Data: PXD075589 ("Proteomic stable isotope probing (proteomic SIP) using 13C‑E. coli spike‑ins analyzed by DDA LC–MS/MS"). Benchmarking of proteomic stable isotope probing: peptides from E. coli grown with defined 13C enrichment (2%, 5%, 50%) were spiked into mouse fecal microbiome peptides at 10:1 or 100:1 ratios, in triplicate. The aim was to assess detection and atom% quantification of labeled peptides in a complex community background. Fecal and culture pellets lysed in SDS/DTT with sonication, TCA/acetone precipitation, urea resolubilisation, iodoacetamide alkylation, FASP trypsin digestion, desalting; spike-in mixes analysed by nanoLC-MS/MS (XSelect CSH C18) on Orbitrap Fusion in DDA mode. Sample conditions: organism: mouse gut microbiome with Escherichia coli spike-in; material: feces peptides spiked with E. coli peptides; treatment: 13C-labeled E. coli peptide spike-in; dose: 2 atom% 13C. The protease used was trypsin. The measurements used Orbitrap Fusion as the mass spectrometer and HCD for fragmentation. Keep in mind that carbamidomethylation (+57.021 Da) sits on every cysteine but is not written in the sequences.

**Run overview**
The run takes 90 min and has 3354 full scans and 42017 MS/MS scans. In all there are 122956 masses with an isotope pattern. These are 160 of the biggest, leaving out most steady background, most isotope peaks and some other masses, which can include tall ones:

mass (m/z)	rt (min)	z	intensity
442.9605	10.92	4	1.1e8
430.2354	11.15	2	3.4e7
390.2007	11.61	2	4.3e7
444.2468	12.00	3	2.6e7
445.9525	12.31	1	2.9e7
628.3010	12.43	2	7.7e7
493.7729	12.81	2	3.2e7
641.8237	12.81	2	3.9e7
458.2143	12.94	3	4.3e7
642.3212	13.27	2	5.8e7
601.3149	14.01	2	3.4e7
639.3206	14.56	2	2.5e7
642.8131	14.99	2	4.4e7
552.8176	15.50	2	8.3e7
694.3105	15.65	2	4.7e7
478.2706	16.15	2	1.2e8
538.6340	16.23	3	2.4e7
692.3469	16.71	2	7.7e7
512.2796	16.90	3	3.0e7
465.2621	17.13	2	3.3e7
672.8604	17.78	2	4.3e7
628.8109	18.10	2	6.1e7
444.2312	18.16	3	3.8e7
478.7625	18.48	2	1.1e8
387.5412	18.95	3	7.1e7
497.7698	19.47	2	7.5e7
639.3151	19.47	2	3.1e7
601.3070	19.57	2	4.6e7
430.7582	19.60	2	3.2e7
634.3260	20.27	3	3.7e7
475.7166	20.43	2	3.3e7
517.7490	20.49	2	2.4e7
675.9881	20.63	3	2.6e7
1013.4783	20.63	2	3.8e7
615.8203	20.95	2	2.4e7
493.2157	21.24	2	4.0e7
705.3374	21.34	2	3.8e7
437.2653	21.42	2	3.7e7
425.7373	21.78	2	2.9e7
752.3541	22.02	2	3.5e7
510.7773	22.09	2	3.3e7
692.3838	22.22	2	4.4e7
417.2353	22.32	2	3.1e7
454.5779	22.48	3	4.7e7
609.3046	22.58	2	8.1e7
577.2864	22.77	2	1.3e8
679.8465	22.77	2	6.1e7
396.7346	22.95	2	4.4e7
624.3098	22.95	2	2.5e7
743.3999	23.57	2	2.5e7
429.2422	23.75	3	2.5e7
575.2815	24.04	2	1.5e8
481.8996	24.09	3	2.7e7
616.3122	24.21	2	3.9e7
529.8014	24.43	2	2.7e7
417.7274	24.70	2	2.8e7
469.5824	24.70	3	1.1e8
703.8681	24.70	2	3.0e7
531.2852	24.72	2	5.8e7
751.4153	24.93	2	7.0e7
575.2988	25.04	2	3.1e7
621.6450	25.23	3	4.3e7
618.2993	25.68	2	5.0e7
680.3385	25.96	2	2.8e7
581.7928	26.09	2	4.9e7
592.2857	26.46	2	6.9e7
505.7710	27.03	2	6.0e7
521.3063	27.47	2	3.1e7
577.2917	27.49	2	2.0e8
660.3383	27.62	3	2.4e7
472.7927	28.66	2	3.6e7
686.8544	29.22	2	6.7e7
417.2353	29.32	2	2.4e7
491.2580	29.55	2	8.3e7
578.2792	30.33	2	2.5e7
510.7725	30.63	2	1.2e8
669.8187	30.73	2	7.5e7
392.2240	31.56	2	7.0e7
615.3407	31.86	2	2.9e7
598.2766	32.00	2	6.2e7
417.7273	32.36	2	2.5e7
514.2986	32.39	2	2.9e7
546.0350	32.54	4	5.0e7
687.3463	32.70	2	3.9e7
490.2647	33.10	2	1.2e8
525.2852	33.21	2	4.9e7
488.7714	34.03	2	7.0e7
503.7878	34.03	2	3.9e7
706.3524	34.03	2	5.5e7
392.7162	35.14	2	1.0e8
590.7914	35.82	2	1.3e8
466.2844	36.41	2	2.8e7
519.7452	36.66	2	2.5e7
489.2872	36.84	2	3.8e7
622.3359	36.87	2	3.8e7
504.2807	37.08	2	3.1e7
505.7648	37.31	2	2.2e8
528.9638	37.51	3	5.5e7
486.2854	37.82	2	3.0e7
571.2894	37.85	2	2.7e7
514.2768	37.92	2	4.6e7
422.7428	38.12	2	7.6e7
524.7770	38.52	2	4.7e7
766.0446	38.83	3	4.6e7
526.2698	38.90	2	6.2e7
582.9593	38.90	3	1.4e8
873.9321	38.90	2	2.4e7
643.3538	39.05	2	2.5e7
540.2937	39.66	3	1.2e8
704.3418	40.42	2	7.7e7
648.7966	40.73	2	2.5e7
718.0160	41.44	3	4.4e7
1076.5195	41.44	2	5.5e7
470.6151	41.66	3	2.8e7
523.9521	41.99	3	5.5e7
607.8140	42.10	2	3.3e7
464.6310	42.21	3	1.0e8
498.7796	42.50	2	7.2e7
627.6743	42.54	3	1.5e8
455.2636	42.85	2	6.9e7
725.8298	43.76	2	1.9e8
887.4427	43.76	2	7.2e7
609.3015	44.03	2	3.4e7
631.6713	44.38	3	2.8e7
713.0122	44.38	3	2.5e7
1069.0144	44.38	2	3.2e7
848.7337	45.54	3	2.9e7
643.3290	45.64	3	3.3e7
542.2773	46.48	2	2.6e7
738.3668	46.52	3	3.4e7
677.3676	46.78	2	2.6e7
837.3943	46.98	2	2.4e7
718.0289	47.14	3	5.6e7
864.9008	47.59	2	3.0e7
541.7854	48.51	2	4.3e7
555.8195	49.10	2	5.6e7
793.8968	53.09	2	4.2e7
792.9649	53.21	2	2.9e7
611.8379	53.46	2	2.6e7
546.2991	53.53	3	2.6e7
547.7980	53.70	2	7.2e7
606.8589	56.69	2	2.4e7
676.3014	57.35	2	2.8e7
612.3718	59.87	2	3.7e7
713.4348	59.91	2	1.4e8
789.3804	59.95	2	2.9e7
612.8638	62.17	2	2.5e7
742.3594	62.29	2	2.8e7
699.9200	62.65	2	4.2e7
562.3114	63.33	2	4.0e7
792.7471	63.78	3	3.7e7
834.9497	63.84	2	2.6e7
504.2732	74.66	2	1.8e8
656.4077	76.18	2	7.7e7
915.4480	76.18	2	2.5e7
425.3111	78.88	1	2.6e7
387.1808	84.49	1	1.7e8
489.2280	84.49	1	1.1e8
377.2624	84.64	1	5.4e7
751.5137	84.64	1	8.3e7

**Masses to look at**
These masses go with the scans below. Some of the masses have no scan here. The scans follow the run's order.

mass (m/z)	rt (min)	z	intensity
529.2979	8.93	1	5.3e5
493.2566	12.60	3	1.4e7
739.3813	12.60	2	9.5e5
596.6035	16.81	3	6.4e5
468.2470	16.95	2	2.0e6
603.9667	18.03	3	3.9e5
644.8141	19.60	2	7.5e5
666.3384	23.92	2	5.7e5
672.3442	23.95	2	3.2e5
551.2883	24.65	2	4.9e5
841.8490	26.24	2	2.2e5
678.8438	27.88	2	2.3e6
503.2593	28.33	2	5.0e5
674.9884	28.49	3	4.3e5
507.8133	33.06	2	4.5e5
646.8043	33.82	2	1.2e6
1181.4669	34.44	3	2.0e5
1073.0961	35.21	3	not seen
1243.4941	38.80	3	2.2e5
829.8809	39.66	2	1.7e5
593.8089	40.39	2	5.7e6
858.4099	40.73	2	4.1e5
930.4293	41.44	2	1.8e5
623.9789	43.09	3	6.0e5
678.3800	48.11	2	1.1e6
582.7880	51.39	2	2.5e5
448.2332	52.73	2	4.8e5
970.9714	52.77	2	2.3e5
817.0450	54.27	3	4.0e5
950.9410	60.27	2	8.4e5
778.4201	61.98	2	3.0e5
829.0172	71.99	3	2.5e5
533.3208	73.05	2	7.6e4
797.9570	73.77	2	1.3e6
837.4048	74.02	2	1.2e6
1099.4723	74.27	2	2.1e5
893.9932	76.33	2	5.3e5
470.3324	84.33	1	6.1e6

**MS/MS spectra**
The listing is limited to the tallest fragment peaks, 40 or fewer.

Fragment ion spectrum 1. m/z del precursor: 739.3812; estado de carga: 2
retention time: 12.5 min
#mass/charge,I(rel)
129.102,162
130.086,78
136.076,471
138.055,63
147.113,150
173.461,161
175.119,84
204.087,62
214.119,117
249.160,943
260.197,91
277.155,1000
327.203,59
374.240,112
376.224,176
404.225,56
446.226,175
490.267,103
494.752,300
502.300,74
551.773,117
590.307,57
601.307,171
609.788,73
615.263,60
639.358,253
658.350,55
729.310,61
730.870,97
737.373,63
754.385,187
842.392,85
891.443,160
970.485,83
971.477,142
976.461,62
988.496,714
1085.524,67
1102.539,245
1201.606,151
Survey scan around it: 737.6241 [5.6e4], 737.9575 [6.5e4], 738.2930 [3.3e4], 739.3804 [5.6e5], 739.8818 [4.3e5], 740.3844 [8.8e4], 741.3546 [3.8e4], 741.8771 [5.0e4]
Ion assignments: y1 +K = 147.113, y2 +L = 260.197, y3 +N = 374.240, y4 +Q = 502.300, y5 +H = 639.358, y6 +D = 754.385, y7 +H = 891.443, y7²⁺ = 446.226, y8 +P = 988.496, y8²⁺ = 494.752, y9 +N = 1102.539, y9²⁺ = 551.773, y10 +V = 1201.606, y10²⁺ = 601.307, b2 +YL = 277.155, b3 +V = 376.224, b4 +N = 490.267, b8 = 976.461, b10²⁺ +QN = 609.788, y1-H2O = 129.102, y1-NH3 = 130.086, y8-H2O = 970.485, y8-NH3 = 971.477, a2 = 249.160, precursor-NH3²⁺ = 730.870, int. VN = 214.119, int. LVN = 327.203, int. PHDHQ = 615.263, int. PHDHQN = 729.310, imm(Y) = 136.076
Proposed peptides:
* YLVNPHDHQNLK	high, 99%

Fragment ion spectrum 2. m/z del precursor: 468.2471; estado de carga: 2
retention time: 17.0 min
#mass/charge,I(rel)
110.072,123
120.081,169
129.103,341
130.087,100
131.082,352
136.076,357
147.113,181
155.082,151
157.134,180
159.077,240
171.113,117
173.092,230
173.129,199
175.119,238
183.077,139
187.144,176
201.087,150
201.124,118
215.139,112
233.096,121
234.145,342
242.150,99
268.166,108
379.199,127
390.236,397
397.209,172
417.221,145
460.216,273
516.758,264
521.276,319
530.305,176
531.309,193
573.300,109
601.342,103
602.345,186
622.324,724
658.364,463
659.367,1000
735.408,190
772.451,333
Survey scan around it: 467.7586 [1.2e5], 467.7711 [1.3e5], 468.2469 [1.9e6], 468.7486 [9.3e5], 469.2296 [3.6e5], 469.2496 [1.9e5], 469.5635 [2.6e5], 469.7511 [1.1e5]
Ion assignments: y1 +K = 147.113, y2 +S = 234.145, y4 +GV = 390.236, y5 +M = 521.276, y6 +T = 622.324, y7 +I = 735.408, b2 +EA = 201.087, y1-H2O = 129.103, y1-NH3 = 130.087, b2-H2O = 183.077, b4-H2O = 397.209, a2 = 173.092
Proposed peptides:
* EAITMGVSK	high, 99%

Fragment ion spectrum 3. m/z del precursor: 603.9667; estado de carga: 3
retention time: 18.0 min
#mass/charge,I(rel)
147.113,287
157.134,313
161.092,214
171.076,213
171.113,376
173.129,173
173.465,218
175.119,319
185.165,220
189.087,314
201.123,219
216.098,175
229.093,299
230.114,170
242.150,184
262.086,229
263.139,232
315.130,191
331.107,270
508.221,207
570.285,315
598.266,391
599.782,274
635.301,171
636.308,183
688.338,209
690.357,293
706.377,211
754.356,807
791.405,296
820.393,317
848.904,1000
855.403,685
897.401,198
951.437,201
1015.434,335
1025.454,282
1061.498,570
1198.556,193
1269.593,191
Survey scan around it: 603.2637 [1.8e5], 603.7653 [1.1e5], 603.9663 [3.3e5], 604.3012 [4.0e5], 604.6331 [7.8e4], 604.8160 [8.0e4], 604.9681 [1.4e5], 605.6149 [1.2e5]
Ion assignments: none
Proposed peptides: no peptide assigned

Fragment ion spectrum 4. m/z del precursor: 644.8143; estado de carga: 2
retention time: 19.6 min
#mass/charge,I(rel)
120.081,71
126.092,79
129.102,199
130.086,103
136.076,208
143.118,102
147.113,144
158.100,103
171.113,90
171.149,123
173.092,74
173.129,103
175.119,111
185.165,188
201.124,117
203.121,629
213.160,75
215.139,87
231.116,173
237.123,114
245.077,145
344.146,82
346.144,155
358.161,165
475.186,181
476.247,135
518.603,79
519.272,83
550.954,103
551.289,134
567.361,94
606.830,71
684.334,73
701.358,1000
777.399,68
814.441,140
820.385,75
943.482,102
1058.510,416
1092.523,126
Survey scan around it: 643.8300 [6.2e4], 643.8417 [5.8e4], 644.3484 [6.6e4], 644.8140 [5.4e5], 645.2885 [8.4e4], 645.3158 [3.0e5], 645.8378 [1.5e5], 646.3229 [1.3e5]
Ion assignments: y1 +K = 147.113, y5 = 476.247, y7 +PQ = 701.358, y8 +L = 814.441, y9 +E = 943.482, y10 +D = 1058.510, b2 +MV = 231.116, b3 +D = 346.144, b4 +E = 475.186, y1-H2O = 129.102, y1-NH3 = 130.086, y7-NH3 = 684.334, a2 = 203.121, int. DE = 245.077, int. VDE = 344.146, int. DEL = 358.161
Proposed peptides:
* MVDELPQSANGK	high, 99%

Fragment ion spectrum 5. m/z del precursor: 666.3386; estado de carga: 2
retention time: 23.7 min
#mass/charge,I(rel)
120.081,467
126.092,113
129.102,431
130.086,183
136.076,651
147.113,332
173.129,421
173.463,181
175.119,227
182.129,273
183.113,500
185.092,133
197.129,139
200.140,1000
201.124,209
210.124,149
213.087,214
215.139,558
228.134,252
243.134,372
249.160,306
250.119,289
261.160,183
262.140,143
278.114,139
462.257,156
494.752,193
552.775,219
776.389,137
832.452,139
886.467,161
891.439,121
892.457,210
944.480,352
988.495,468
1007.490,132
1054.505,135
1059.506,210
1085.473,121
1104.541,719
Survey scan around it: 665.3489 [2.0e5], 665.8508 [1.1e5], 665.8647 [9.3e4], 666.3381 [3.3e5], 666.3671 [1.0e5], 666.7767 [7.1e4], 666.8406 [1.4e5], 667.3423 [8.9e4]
Ion assignments: y1 +K = 147.113, y2 +D = 262.140, y4 +TV = 462.257, y8 = 892.457, y9 +D = 1007.490, y10 +P = 1104.541, y10²⁺ = 552.775, b2 +QV = 228.134, y1-H2O = 129.102, y1-NH3 = 130.086, b2-H2O = 210.124, a2 = 200.140
Proposed peptides:
* QVPDSTEITVDK	fairly high, 95%

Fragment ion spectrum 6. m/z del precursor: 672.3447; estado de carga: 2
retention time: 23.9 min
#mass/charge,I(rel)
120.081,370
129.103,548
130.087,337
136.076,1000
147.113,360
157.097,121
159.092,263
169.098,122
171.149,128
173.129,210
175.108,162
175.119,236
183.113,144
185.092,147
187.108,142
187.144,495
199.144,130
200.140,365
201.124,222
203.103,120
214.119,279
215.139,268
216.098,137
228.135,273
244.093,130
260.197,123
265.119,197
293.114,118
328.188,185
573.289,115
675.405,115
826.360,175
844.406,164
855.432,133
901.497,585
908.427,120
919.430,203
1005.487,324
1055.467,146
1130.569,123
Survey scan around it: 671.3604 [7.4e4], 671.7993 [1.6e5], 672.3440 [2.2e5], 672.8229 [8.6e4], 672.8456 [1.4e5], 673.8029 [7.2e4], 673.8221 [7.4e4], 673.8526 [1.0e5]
Ion assignments: y1 +K = 147.113, y2 +L = 260.197, y6 = 675.405, y8 +PE = 901.497, y10 +ND = 1130.569, b2 +VN = 214.119, y1-H2O = 129.103, y1-NH3 = 130.087
Proposed peptides:
* VNNDPETSNLLK	fairly high, 90%

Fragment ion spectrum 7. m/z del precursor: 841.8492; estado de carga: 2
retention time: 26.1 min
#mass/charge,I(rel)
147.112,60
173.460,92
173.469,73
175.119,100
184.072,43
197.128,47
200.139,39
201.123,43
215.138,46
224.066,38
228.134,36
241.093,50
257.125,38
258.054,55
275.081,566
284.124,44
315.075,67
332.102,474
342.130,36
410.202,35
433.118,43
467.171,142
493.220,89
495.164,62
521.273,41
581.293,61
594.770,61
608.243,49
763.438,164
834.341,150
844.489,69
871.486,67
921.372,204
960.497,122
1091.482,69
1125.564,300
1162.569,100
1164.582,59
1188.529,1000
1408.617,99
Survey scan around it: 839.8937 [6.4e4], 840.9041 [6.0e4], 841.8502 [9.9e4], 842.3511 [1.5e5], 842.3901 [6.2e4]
Ion assignments: y1 +R = 175.119, y4 +CAS = 493.220, y5 +D = 608.243, y7 +PE = 834.341, y8 +S = 921.372, y10 +GI = 1091.482, y11 +P = 1188.529, y11²⁺ = 594.770, y13 +GY = 1408.617, b2 +NC = 275.081, b3 +G = 332.102, b4 +Y = 495.164, b2-NH3 = 258.054, b3-NH3 = 315.075, a4 = 467.171, int. IS = 201.123, int. PED = 342.130, int. PGISPE = 581.293
Proposed peptides:
* NCGYPGISPEDCASR	high, 99%

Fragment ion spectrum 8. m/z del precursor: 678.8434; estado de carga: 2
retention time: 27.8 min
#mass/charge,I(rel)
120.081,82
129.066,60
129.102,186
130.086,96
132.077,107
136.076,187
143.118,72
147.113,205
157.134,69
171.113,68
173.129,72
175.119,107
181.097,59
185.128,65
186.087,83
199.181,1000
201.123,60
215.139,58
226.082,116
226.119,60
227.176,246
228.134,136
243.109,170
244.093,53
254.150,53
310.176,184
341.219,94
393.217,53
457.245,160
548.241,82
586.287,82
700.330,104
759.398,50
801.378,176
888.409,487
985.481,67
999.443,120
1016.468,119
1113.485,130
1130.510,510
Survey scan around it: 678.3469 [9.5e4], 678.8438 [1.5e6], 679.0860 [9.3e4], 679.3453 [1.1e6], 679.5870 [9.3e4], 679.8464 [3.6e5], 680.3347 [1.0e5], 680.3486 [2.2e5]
Ion assignments: y1 +K = 147.113, y2 +Y = 310.176, y3 +F = 457.245, y4 +E = 586.287, y5 +N = 700.330, y6 +T = 801.378, y7 +S = 888.409, y8 +Q = 1016.468, y9 +N = 1130.510, b2 +LI = 227.176, b3 +N = 341.219, y1-H2O = 129.102, y1-NH3 = 130.086, y8-NH3 = 999.443, y9-NH3 = 1113.485, a2 = 199.181, int. NE-H2O = 226.082, int. IN = 228.134, int. NQ = 243.109, int. NE = 244.093, imm(F) = 120.081, imm(Y) = 136.076
Proposed peptides:
* LINQSTNEFYK	high, 99%

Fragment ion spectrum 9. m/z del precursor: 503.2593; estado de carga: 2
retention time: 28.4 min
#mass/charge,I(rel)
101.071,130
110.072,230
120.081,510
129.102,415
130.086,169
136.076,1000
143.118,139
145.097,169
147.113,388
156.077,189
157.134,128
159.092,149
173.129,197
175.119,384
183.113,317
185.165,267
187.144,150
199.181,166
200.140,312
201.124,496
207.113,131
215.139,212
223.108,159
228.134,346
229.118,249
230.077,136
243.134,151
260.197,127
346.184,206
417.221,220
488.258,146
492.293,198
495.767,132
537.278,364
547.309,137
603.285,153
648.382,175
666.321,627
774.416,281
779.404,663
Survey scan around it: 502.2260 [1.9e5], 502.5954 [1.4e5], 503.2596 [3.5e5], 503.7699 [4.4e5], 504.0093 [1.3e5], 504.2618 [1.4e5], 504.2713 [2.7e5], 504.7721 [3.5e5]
Ion assignments: y1 +R = 175.119, y4 +GLF = 492.293, y6 +GV = 648.382, b8-H2O = 666.321, imm(F) = 120.081
Proposed peptides:
* NGGEGVGLFR	low, 60%

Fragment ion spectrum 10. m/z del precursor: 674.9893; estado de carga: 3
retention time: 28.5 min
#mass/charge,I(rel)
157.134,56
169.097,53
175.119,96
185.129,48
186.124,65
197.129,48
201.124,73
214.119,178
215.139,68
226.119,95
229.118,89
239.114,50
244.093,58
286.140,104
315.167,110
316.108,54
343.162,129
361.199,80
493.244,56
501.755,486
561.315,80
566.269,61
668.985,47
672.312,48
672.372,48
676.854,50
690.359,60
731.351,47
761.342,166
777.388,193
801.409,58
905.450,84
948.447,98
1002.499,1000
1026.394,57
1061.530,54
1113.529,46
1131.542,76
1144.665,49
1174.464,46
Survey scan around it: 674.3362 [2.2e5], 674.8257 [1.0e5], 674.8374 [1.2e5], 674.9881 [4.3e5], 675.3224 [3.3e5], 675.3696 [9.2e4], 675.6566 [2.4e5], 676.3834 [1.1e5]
Ion assignments: y2 +HC = 316.108, y6 = 672.312, b2 +HT = 239.114, precursor-H2O³⁺ = 668.985
Proposed peptides:
* HTCGGSLITTSHVLTAAHC	low, 45%

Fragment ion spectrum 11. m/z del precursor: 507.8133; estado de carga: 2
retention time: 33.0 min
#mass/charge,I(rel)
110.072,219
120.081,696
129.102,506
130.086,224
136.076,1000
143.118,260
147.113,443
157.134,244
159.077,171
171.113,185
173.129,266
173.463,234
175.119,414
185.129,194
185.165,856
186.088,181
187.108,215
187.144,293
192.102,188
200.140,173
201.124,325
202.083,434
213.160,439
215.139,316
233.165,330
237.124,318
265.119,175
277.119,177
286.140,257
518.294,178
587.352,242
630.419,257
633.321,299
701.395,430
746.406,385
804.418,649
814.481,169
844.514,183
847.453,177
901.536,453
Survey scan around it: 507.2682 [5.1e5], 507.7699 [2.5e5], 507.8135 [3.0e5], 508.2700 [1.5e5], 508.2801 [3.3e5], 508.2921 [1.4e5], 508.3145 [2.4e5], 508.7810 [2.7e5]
Ion assignments: y1 +K = 147.113, y6 = 630.419, y8 +DV = 844.514, y9 +G = 901.536, b2 +IG = 171.113, b3 +D = 286.140, y1-H2O = 129.102, y1-NH3 = 130.086, a2 = 143.118
Proposed peptides:
* IGDVIVATVK	high, 99%

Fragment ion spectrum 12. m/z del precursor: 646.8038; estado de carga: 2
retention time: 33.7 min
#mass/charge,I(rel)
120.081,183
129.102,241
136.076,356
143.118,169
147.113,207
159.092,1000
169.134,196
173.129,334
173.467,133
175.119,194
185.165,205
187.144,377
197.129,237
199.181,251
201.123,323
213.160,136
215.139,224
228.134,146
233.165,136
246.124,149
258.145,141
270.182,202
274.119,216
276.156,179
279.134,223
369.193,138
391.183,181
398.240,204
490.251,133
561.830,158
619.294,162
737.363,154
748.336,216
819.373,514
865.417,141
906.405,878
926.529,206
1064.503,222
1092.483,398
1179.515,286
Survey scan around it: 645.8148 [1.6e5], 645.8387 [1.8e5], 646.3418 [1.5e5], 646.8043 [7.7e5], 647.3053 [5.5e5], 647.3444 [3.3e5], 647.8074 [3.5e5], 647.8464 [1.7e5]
Ion assignments: y1 +K = 147.113, y2 +E = 276.156, y3 +D = 391.183, y4 +V = 490.251, y5 +E = 619.294, y6 +E = 748.336, y7 +A = 819.373, y8 +S = 906.405, y9 +W = 1092.483, y10 +S = 1179.515, b2 +LS = 201.123, y1-H2O = 129.102, y2-H2O = 258.145, b3-H2O = 369.193, a2 = 173.129, int. SW-CO = 246.124, int. SW = 274.119, imm(W) = 159.092
Proposed peptides:
* LSWSAEEVDEK	high, 99%

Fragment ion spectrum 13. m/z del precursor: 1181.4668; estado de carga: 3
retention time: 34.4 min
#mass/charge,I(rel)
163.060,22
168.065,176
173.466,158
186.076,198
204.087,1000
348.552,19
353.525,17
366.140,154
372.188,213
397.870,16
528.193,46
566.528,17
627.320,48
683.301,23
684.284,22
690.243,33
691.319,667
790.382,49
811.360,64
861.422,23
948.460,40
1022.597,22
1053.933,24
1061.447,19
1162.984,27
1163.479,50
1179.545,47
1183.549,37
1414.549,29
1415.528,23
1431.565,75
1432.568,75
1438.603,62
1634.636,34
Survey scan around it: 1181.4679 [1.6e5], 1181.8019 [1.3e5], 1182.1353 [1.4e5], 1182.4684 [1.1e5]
Ion assignments: y6 = 691.319, y7 +V = 790.382, y8 +A = 861.422, y9 +S = 948.460, y13 = 1438.603, b5 = 684.284, b12 = 1431.565, y6-CH4SO = 627.320, b12-NH3 = 1414.549, ox HexNAc-2H2O = 168.065, ox HexNAc-H2O = 186.076, ox HexNAc = 204.087, ox HexHexNAc = 366.140, ox Hex2HexNAc = 528.193, Y0²⁺ = 1061.447, Y1²⁺ = 1162.984, Y1²⁺ 13C = 1163.479, b12 13C = 1432.568
Proposed peptides:
* FCYN(+1419.50)VSDCQSAVPGTM(+15.99)NR via the M+1 peak	fairly high, 90%

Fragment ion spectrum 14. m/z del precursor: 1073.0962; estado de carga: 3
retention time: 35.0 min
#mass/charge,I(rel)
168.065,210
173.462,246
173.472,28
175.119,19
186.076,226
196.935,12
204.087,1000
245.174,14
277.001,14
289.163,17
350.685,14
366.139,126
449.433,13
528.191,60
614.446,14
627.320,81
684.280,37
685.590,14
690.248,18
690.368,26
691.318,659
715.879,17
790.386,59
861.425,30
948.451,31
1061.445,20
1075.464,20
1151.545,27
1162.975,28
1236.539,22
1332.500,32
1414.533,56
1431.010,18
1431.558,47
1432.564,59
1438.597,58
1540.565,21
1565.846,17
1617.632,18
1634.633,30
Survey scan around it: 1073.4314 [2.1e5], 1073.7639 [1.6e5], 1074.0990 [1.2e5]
Ion assignments: y1 +R = 175.119, y2 +N = 289.163, y6 = 691.318, y7 +V = 790.386, y8 +A = 861.425, y9 +S = 948.451, y11 +CQ = 1236.539, y13 +SD = 1438.597, b5 = 684.280, b11 = 1332.500, b12 +V = 1431.558, y6-CH4SO = 627.320, b12-NH3 = 1414.533, ox HexNAc-2H2O = 168.065, ox HexNAc-H2O = 186.076, ox HexNAc = 204.087, ox HexHexNAc = 366.139, ox Hex2HexNAc = 528.191, Y0²⁺ = 1061.445, Y1²⁺ = 1162.975, b12 13C = 1432.564
Proposed peptides:
* FCYN(+1095.40)VSDCQSAVPGTM(+15.99)NR	fairly high, 90%

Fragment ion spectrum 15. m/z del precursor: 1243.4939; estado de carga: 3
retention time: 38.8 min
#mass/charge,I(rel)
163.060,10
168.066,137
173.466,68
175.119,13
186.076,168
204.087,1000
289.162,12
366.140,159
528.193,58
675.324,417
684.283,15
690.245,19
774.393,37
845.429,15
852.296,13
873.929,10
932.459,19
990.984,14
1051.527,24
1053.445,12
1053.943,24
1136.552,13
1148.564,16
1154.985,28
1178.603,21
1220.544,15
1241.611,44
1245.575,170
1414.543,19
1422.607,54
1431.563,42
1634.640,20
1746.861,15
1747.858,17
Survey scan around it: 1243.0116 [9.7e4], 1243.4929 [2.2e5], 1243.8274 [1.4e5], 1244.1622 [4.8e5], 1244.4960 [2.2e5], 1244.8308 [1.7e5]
Ion assignments: y1 +R = 175.119, y2 +N = 289.162, y6 = 675.324, y7 +V = 774.393, y8 +A = 845.429, y9 +S = 932.459, y11 +CQ = 1220.544, y13 +SD = 1422.607, b5 = 684.283, b12 = 1431.563, b12-NH3 = 1414.543, ox HexNAc-2H2O = 168.066, ox HexNAc-H2O = 186.076, ox HexNAc = 204.087, ox HexHexNAc = 366.140, ox Hex2HexNAc = 528.193, Y0²⁺ = 1053.445, Y1²⁺ = 1154.985, Y0²⁺ 13C = 1053.943
Proposed peptides:
* FCYN(+1622.58)VSDCQSAVPGTMNR	fairly high, 90%

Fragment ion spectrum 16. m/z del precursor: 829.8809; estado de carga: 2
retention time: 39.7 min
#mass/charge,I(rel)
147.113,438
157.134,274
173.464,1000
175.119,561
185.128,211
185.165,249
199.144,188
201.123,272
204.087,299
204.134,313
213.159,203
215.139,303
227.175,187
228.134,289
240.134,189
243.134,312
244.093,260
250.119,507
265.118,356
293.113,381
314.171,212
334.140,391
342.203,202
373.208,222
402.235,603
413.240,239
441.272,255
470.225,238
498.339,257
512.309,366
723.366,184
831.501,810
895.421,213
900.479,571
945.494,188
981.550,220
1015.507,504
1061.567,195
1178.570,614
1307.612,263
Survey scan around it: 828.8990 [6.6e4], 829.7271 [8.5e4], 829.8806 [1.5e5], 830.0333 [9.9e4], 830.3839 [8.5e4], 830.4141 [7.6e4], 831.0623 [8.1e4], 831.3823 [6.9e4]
Ion assignments: y1 +R = 175.119, y4 +PII = 498.339, y8 = 900.479, y9 +D = 1015.507, y10 +Y = 1178.570, y11 +E = 1307.612, b3-H2O = 334.140
Proposed peptides:
* STYEYDGDETPIIR	fairly high, 90%

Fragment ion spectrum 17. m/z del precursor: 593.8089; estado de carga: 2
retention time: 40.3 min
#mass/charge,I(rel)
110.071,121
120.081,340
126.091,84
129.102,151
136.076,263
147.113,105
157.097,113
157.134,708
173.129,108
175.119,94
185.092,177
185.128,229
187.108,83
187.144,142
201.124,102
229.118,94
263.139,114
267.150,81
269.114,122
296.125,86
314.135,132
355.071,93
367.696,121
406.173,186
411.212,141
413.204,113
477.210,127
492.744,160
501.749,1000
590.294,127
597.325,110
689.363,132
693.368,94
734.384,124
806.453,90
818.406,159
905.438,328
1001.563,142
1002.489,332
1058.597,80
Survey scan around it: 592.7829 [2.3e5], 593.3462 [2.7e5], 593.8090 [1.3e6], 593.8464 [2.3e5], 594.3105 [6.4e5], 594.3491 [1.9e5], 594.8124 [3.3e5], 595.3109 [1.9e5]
Ion assignments: y2 +SY = 269.114, y3 +H = 406.173, y4 +A = 477.210, y5 +L = 590.294, y6 +V = 689.363, y7 +E = 818.406, y8 +S = 905.438, y9 +P = 1002.489, y9²⁺ = 501.749, b2 +AI = 185.128, b6 = 597.325, y9-H2O²⁺ = 492.744, a2 = 157.134, int. PS-CO = 157.097, int. PS = 185.092, int. EV-CO = 201.124, int. EV = 229.118, int. PSE-H2O = 296.125, int. PSE = 314.135, int. PSEV = 413.204, imm(H) = 110.071, imm(Y) = 136.076
Proposed peptides:
* AIPSEVLAHSY	high, 99%

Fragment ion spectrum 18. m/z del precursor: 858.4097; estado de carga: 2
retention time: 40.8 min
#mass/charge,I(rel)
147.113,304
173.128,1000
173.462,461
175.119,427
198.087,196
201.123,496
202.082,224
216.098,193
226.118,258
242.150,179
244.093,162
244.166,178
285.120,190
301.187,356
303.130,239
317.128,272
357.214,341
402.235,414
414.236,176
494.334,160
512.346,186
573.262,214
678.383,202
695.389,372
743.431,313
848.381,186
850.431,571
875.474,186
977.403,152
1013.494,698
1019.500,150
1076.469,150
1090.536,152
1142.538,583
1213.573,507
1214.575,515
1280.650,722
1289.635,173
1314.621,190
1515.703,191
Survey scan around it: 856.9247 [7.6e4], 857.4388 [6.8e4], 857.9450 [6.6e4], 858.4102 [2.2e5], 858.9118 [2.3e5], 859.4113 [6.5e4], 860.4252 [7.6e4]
Ion assignments: y1 +K = 147.113, y2 +P = 244.166, y3 +G = 301.187, y4 +T = 402.235, y6 +YI = 678.383, y8 +GD = 850.431, y9 +Y = 1013.494, y10 +E = 1142.538, y11 +A = 1213.573, y12 +T = 1314.621, y14 +SN = 1515.703, b2 +SI = 201.123, b8-H2O = 848.381, a2 = 173.128, int. NT-H2O = 198.087, int. SN = 202.082, int. NT = 216.098, int. SNT-H2O = 285.120, int. SNT = 303.130, y11 13C = 1214.575
Proposed peptides:
* SISNTAEYGDYITGPK	high, 99%

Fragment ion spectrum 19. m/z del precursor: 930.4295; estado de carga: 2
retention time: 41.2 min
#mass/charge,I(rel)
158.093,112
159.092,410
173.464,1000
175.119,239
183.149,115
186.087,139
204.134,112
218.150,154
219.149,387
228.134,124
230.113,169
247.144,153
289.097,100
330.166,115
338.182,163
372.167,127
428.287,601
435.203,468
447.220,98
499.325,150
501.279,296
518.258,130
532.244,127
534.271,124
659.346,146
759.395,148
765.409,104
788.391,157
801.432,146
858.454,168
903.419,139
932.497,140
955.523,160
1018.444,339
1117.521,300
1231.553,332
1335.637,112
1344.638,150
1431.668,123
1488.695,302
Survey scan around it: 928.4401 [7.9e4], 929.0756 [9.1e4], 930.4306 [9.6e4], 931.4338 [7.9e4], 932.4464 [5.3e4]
Ion assignments: y1 +R = 175.119, y4 +PTQ = 501.279, y6 +GT = 659.346, y7 +E = 788.391, y8 +D = 903.419, y9 +D = 1018.444, y10 +V = 1117.521, y11 +N = 1231.553, y12 +L = 1344.638, y13 +S = 1431.668, y14 +G = 1488.695, b2 +NA = 186.087, b3 +W = 372.167, a2 = 158.093, imm(W) = 159.092
Proposed peptides:
* NAWGSLNVDDEGTPTQR	high, 99%

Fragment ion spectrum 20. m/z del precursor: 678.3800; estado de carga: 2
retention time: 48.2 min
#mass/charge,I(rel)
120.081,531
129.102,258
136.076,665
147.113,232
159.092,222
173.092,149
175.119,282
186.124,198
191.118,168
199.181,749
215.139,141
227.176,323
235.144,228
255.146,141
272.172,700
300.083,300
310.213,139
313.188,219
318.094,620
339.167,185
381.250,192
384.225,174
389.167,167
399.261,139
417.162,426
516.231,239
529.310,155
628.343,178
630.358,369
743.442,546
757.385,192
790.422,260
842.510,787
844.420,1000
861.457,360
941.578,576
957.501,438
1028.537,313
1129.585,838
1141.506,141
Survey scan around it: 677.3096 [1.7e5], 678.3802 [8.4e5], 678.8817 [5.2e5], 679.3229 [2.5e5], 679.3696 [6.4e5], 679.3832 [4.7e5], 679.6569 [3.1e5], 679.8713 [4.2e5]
Ion assignments: y1 +R = 175.119, y2 +P = 272.172, y5 +LNE = 628.343, y6 +E = 757.385, y7 +S = 844.420, y8 +L = 957.501, y9 +A = 1028.537, y10 +T = 1129.585, b2 +LI = 227.176, b4 +TA = 399.261, y2-NH3 = 255.146, b3-H2O = 310.213, b4-H2O = 381.250, a2 = 199.181, int. TA = 173.092, int. IT = 215.139
Proposed peptides:
* LITALSELNEPR	high, 99%

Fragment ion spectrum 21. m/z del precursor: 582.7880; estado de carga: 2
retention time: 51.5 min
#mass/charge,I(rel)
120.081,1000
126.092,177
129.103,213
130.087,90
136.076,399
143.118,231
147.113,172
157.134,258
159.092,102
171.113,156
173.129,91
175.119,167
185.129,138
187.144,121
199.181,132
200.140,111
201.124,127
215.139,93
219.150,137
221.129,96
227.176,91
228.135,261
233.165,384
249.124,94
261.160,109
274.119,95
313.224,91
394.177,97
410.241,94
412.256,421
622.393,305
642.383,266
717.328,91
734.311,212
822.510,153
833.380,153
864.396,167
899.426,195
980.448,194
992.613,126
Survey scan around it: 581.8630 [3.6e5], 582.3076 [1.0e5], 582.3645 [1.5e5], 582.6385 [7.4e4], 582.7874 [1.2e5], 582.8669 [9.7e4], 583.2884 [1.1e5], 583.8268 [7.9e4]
Ion assignments: y1 +R = 175.119, y5 = 734.311, y6 +V = 833.380, y7 +F = 980.448, b2 +AL = 185.129, a2 = 157.134, imm(F) = 120.081, imm(W) = 159.092
Proposed peptides:
* ALFVEDEWR	medium, 80%

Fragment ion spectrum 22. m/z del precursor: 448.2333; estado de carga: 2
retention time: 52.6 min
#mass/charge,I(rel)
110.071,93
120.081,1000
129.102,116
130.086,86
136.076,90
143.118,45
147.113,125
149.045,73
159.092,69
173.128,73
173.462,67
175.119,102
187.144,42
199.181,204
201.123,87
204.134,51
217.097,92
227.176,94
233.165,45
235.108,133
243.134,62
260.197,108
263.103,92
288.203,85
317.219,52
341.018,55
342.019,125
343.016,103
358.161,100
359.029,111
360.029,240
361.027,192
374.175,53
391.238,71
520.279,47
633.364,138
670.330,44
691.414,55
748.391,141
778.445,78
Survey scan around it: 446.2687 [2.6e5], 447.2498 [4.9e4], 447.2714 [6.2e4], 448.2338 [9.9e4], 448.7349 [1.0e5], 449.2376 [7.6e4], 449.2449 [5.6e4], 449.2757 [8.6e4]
Ion assignments: y1 +K = 147.113, y2 +L = 260.197, y3 +M = 391.238, y4 +E = 520.279, y5 +L = 633.364, y6 +D = 748.391, b2 +FD = 263.103, y1-H2O = 129.102, y1-NH3 = 130.086, a2 = 235.108, int. LE = 243.134, int. DLE = 358.161, int. LEM = 374.175, imm(F) = 120.081
Proposed peptides:
* FDLEMLK	high, 99%

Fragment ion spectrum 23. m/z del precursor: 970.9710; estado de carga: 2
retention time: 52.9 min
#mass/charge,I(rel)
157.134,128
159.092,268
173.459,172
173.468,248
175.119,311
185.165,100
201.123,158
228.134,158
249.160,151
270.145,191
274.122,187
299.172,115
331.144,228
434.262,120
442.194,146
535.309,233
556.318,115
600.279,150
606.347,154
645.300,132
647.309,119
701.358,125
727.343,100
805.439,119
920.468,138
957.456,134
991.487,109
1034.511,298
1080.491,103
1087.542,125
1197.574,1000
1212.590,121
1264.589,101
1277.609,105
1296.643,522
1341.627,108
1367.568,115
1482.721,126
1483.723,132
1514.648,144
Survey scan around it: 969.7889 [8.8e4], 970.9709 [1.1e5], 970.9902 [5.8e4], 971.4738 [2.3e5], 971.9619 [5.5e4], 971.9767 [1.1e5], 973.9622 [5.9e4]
Ion assignments: y4 = 434.262, y5 +T = 535.309, y6 +A = 606.347, y8 +AQ = 805.439, y9 +D = 920.468, y10 +N = 1034.511, y11 +Y = 1197.574, y12 +V = 1296.643, y13 +W = 1482.721, b6 = 645.300, b3-H2O = 270.145, b5-NH3 = 442.194, b7-NH3 = 727.343, int. SL = 201.123, imm(W) = 159.092, y13 13C = 1483.723
Proposed peptides:
* SSLGNWVYNDAQATTSVK	high, 99%

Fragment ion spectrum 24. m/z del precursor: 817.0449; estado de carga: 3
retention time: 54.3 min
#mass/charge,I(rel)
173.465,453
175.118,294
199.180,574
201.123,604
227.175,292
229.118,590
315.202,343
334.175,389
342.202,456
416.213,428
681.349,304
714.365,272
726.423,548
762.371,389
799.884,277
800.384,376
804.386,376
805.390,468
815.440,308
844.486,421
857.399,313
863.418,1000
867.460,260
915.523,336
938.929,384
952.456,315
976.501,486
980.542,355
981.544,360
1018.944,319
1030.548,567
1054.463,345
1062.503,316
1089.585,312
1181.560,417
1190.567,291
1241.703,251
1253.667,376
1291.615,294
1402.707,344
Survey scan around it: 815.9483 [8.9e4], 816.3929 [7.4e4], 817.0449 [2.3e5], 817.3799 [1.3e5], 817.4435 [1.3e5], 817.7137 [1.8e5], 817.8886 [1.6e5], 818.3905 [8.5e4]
Ion assignments: y1 +R = 175.118, y6 = 726.423, y15²⁺ = 799.884, y16²⁺ +D = 857.399, y17²⁺ +Y = 938.929, y18²⁺ +C = 1018.944, y19²⁺ +A = 1054.463, b2 +DL = 229.118, b3 +I = 342.202, y14-H2O²⁺ = 762.371, a2 = 201.123, y15²⁺ 13C = 800.384
Proposed peptides:
* DLIACYDGN(+0.98)GSNFGTHPQNVLR	low, 50%
* DLIACYDGNGSN(+0.98)FGTHPQNVLR	very low, 30%

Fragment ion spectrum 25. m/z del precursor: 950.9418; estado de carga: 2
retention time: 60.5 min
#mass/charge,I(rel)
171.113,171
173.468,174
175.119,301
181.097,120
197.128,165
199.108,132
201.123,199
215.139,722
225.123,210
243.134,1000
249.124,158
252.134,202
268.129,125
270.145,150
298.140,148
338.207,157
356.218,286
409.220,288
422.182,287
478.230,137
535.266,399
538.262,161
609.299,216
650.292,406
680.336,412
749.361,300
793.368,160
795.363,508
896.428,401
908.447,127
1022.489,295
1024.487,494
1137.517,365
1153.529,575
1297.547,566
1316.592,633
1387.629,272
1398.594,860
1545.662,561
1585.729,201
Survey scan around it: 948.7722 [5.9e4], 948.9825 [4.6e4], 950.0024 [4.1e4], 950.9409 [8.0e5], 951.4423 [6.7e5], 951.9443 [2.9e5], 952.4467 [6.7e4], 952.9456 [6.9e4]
Ion assignments: y1 +R = 175.119, y3 +CS = 422.182, y4 +I = 535.266, y5 +D = 650.292, y6 +V = 749.361, y7 +F = 896.428, y8 +Q = 1024.487, y9 +E = 1153.529, y10 +Y = 1316.592, y11 +A = 1387.629, y13 +PT = 1585.729, y13²⁺ = 793.368, b3-H2O = 298.140, a2 = 201.123, int. PTA-H2O = 252.134, int. PTA = 270.145
Proposed peptides:
* EVSPTAYEQFVDICSR	high, 99%

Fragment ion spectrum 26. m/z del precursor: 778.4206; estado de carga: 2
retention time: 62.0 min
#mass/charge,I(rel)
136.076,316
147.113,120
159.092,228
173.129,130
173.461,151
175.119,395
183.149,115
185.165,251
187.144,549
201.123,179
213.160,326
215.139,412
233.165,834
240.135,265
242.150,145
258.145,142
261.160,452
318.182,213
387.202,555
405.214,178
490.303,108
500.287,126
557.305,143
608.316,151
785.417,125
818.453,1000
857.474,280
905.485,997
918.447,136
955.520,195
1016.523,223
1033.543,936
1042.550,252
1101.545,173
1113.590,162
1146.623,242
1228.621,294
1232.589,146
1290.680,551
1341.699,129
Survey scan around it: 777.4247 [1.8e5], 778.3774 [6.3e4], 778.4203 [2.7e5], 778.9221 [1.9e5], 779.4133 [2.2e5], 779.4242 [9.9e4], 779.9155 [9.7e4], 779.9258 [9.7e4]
Ion assignments: y1 +R = 175.119, y3 +PD = 387.202, y4 +L = 500.287, y5 +G = 557.305, y7 +EV = 785.417, y9 +GL = 955.520, y10 +S = 1042.550, y11 +A = 1113.590, y12 +D = 1228.621, y13 +I = 1341.699, b2 +TL = 215.139, a2 = 187.144, int. SGL-H2O = 240.135, int. SGL = 258.145
Proposed peptides:
* TLIDASGLEVGLPDR	high, 99%

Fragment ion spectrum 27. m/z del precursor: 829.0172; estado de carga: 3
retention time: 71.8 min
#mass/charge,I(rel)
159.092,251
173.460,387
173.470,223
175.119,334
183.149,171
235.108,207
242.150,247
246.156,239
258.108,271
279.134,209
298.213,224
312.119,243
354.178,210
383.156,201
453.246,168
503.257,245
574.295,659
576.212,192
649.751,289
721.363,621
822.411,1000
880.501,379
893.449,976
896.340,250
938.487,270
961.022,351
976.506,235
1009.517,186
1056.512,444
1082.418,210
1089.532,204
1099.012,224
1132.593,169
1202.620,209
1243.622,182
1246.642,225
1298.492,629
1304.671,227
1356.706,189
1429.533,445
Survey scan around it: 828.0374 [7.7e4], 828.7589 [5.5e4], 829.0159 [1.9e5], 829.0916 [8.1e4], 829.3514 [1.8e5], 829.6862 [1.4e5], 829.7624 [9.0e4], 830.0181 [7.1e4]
Ion assignments: y1 +R = 175.119, y2 +A = 246.156, y4 +QE = 503.257, y5 +A = 574.295, y6 +F = 721.363, y7 +T = 822.411, y8 +A = 893.449, y9 +Y = 1056.512, b3 +DAA = 258.108, b9 = 896.340, b10 +W = 1082.418, b12 +TD = 1298.492, b12²⁺ = 649.751, b13 +M = 1429.533, y5-NH3²⁺ = 279.134, int. YA = 235.108, imm(W) = 159.092
Proposed peptides:
* DAAAGEHDEWTDMYATFAQEAR	high, 99%

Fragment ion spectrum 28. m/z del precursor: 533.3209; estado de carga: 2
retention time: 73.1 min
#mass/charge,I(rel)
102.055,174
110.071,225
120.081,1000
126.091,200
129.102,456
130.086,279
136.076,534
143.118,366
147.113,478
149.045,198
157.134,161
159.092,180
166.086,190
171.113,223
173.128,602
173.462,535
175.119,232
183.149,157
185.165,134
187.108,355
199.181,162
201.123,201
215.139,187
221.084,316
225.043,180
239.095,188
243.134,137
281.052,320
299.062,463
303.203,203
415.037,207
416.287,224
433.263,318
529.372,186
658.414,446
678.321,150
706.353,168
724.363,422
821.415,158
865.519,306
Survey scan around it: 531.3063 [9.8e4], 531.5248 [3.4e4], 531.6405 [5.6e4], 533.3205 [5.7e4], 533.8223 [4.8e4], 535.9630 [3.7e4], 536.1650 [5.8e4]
Ion assignments: none
Proposed peptides: unassigned

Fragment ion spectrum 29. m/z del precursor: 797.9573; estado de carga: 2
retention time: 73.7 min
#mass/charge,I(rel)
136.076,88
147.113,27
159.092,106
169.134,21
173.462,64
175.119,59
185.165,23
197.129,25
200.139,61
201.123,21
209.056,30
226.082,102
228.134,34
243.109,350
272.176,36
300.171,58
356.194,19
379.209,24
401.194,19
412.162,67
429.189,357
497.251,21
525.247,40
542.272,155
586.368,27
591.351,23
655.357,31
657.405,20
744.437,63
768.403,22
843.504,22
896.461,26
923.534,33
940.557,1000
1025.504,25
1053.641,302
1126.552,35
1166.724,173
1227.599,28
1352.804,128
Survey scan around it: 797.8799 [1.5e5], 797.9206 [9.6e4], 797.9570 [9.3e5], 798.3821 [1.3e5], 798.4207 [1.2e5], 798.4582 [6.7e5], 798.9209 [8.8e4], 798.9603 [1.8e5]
Ion assignments: y1 +R = 175.119, y5 = 586.368, y6 +A = 657.405, y7 +S = 744.437, y8 +V = 843.504, y9 +P = 940.557, y10 +L = 1053.641, y11 +L = 1166.724, y12 +W = 1352.804, b2 +NQ = 243.109, b3 +W = 429.189, b4 +L = 542.272, b5 +L = 655.357, y9-NH3 = 923.534, b2-NH3 = 226.082, b3-NH3 = 412.162, b4-NH3 = 525.247, a3 = 401.194, int. PV-CO = 169.134, int. PV = 197.129, int. WL-CO = 272.176, int. WL = 300.171, imm(W) = 159.092
Proposed peptides:
* NQWLLPVSAGLQLR	high, 99%

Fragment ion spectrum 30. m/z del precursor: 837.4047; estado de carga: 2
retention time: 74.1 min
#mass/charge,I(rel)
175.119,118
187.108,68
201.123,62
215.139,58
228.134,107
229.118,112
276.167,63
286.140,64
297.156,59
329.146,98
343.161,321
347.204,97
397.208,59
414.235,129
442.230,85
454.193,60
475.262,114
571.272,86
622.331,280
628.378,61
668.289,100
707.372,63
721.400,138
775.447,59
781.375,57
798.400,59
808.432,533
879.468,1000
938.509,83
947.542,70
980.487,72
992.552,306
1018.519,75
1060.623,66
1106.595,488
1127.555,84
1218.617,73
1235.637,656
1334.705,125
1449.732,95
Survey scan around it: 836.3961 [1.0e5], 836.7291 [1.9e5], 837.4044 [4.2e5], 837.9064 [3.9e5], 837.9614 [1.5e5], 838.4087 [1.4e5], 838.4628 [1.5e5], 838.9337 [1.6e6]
Ion assignments: y7 = 707.372, y9 +CL = 980.487, y10 +F = 1127.555, b2 +IT = 215.139, y2-NH3 = 187.108
Proposed peptides:
* ITSNMFCLGFLEGGK	fairly high, 90%

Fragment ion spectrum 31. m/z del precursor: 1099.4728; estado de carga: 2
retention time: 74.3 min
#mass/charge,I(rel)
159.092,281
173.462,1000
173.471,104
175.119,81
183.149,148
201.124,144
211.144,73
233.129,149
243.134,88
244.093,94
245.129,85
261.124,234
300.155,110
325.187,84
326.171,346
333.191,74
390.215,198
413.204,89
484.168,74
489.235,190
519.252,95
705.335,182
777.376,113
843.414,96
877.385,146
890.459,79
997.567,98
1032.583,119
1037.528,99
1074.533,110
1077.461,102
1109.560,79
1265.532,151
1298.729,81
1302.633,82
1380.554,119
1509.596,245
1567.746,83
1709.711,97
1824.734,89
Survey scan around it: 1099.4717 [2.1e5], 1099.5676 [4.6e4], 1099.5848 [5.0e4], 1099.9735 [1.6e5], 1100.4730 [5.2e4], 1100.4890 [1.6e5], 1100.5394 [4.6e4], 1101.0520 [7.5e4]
Ion assignments: y2 +WK = 333.191, y3 +G = 390.215, y4 +E = 519.252, y5 +W = 705.335, y7 +GD = 877.385, y9 +AE = 1077.461, y11 +GM = 1265.532, y12 +D = 1380.554, y13 +E = 1509.596, y15 +SI = 1709.711, y16 +D = 1824.734, b2 +YP = 261.124, b4 +ID = 489.235, a2 = 233.129, int. PID = 326.171, int. PIDS = 413.204, imm(W) = 159.092
Proposed peptides:
* YPIDSIEDGMAEGDWEGWK	high, 99%

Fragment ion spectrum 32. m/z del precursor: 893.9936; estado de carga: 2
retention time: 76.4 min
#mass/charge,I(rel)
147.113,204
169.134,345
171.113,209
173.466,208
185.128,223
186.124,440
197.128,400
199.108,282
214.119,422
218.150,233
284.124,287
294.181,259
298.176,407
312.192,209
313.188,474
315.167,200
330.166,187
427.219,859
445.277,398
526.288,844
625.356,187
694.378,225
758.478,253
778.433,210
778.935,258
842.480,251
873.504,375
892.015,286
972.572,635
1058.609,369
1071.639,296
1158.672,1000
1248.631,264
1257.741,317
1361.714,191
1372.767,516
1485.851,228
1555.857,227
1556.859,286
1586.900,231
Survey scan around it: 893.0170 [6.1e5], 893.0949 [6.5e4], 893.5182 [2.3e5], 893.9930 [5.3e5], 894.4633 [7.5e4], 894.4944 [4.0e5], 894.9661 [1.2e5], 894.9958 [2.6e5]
Ion assignments: y1 +K = 147.113, y12 = 1248.631, y13 +I = 1361.714, b2 +NV = 214.119, b3 +V = 313.188, y15-H2O = 1555.857, y15-H2O²⁺ = 778.433, a2 = 186.124, y15-H2O²⁺ 13C = 778.935, y15-H2O 13C = 1556.859
Proposed peptides:
* NVVLIDDIVDTAGTITK	fairly high, 90%

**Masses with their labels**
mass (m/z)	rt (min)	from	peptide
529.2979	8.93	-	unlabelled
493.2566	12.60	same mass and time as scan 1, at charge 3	YLVNPHDHQNLK
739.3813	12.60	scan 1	YLVNPHDHQNLK
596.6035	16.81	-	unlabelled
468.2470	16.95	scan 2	EAITMGVSK
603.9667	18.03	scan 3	unlabelled
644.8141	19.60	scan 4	MVDELPQSANGK
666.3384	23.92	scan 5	QVPDSTEITVDK
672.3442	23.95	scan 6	VNNDPETSNLLK
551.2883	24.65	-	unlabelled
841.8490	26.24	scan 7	NCGYPGISPEDCASR
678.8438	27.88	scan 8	LINQSTNEFYK
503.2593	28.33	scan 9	NGGEGVGLFR (uncertain)
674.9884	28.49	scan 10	HTCGGSLITTSHVLTAAHC (only a guess)
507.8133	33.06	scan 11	IGDVIVATVK
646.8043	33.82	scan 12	LSWSAEEVDEK
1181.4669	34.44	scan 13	FCYN(+1419.50)VSDCQSAVPGTM(+15.99)NR via the M+1 peak
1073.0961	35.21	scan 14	FCYN(+1095.40)VSDCQSAVPGTM(+15.99)NR
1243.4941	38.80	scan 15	FCYN(+1622.58)VSDCQSAVPGTMNR
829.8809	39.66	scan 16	STYEYDGDETPIIR
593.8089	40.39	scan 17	AIPSEVLAHSY
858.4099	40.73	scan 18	SISNTAEYGDYITGPK
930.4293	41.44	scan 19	NAWGSLNVDDEGTPTQR
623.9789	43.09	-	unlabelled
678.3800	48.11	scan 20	LITALSELNEPR
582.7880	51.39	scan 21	ALFVEDEWR (uncertain)
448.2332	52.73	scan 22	FDLEMLK
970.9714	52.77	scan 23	SSLGNWVYNDAQATTSVK
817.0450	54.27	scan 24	DLIACYDGN(+0.98)GSNFGTHPQNVLR (site uncertain)
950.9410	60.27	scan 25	EVSPTAYEQFVDICSR
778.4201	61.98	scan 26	TLIDASGLEVGLPDR
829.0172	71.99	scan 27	DAAAGEHDEWTDMYATFAQEAR
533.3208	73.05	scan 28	unlabelled
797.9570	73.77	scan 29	NQWLLPVSAGLQLR
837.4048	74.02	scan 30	ITSNMFCLGFLEGGK
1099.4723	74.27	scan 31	YPIDSIEDGMAEGDWEGWK
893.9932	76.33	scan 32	NVVLIDDIVDTAGTITK
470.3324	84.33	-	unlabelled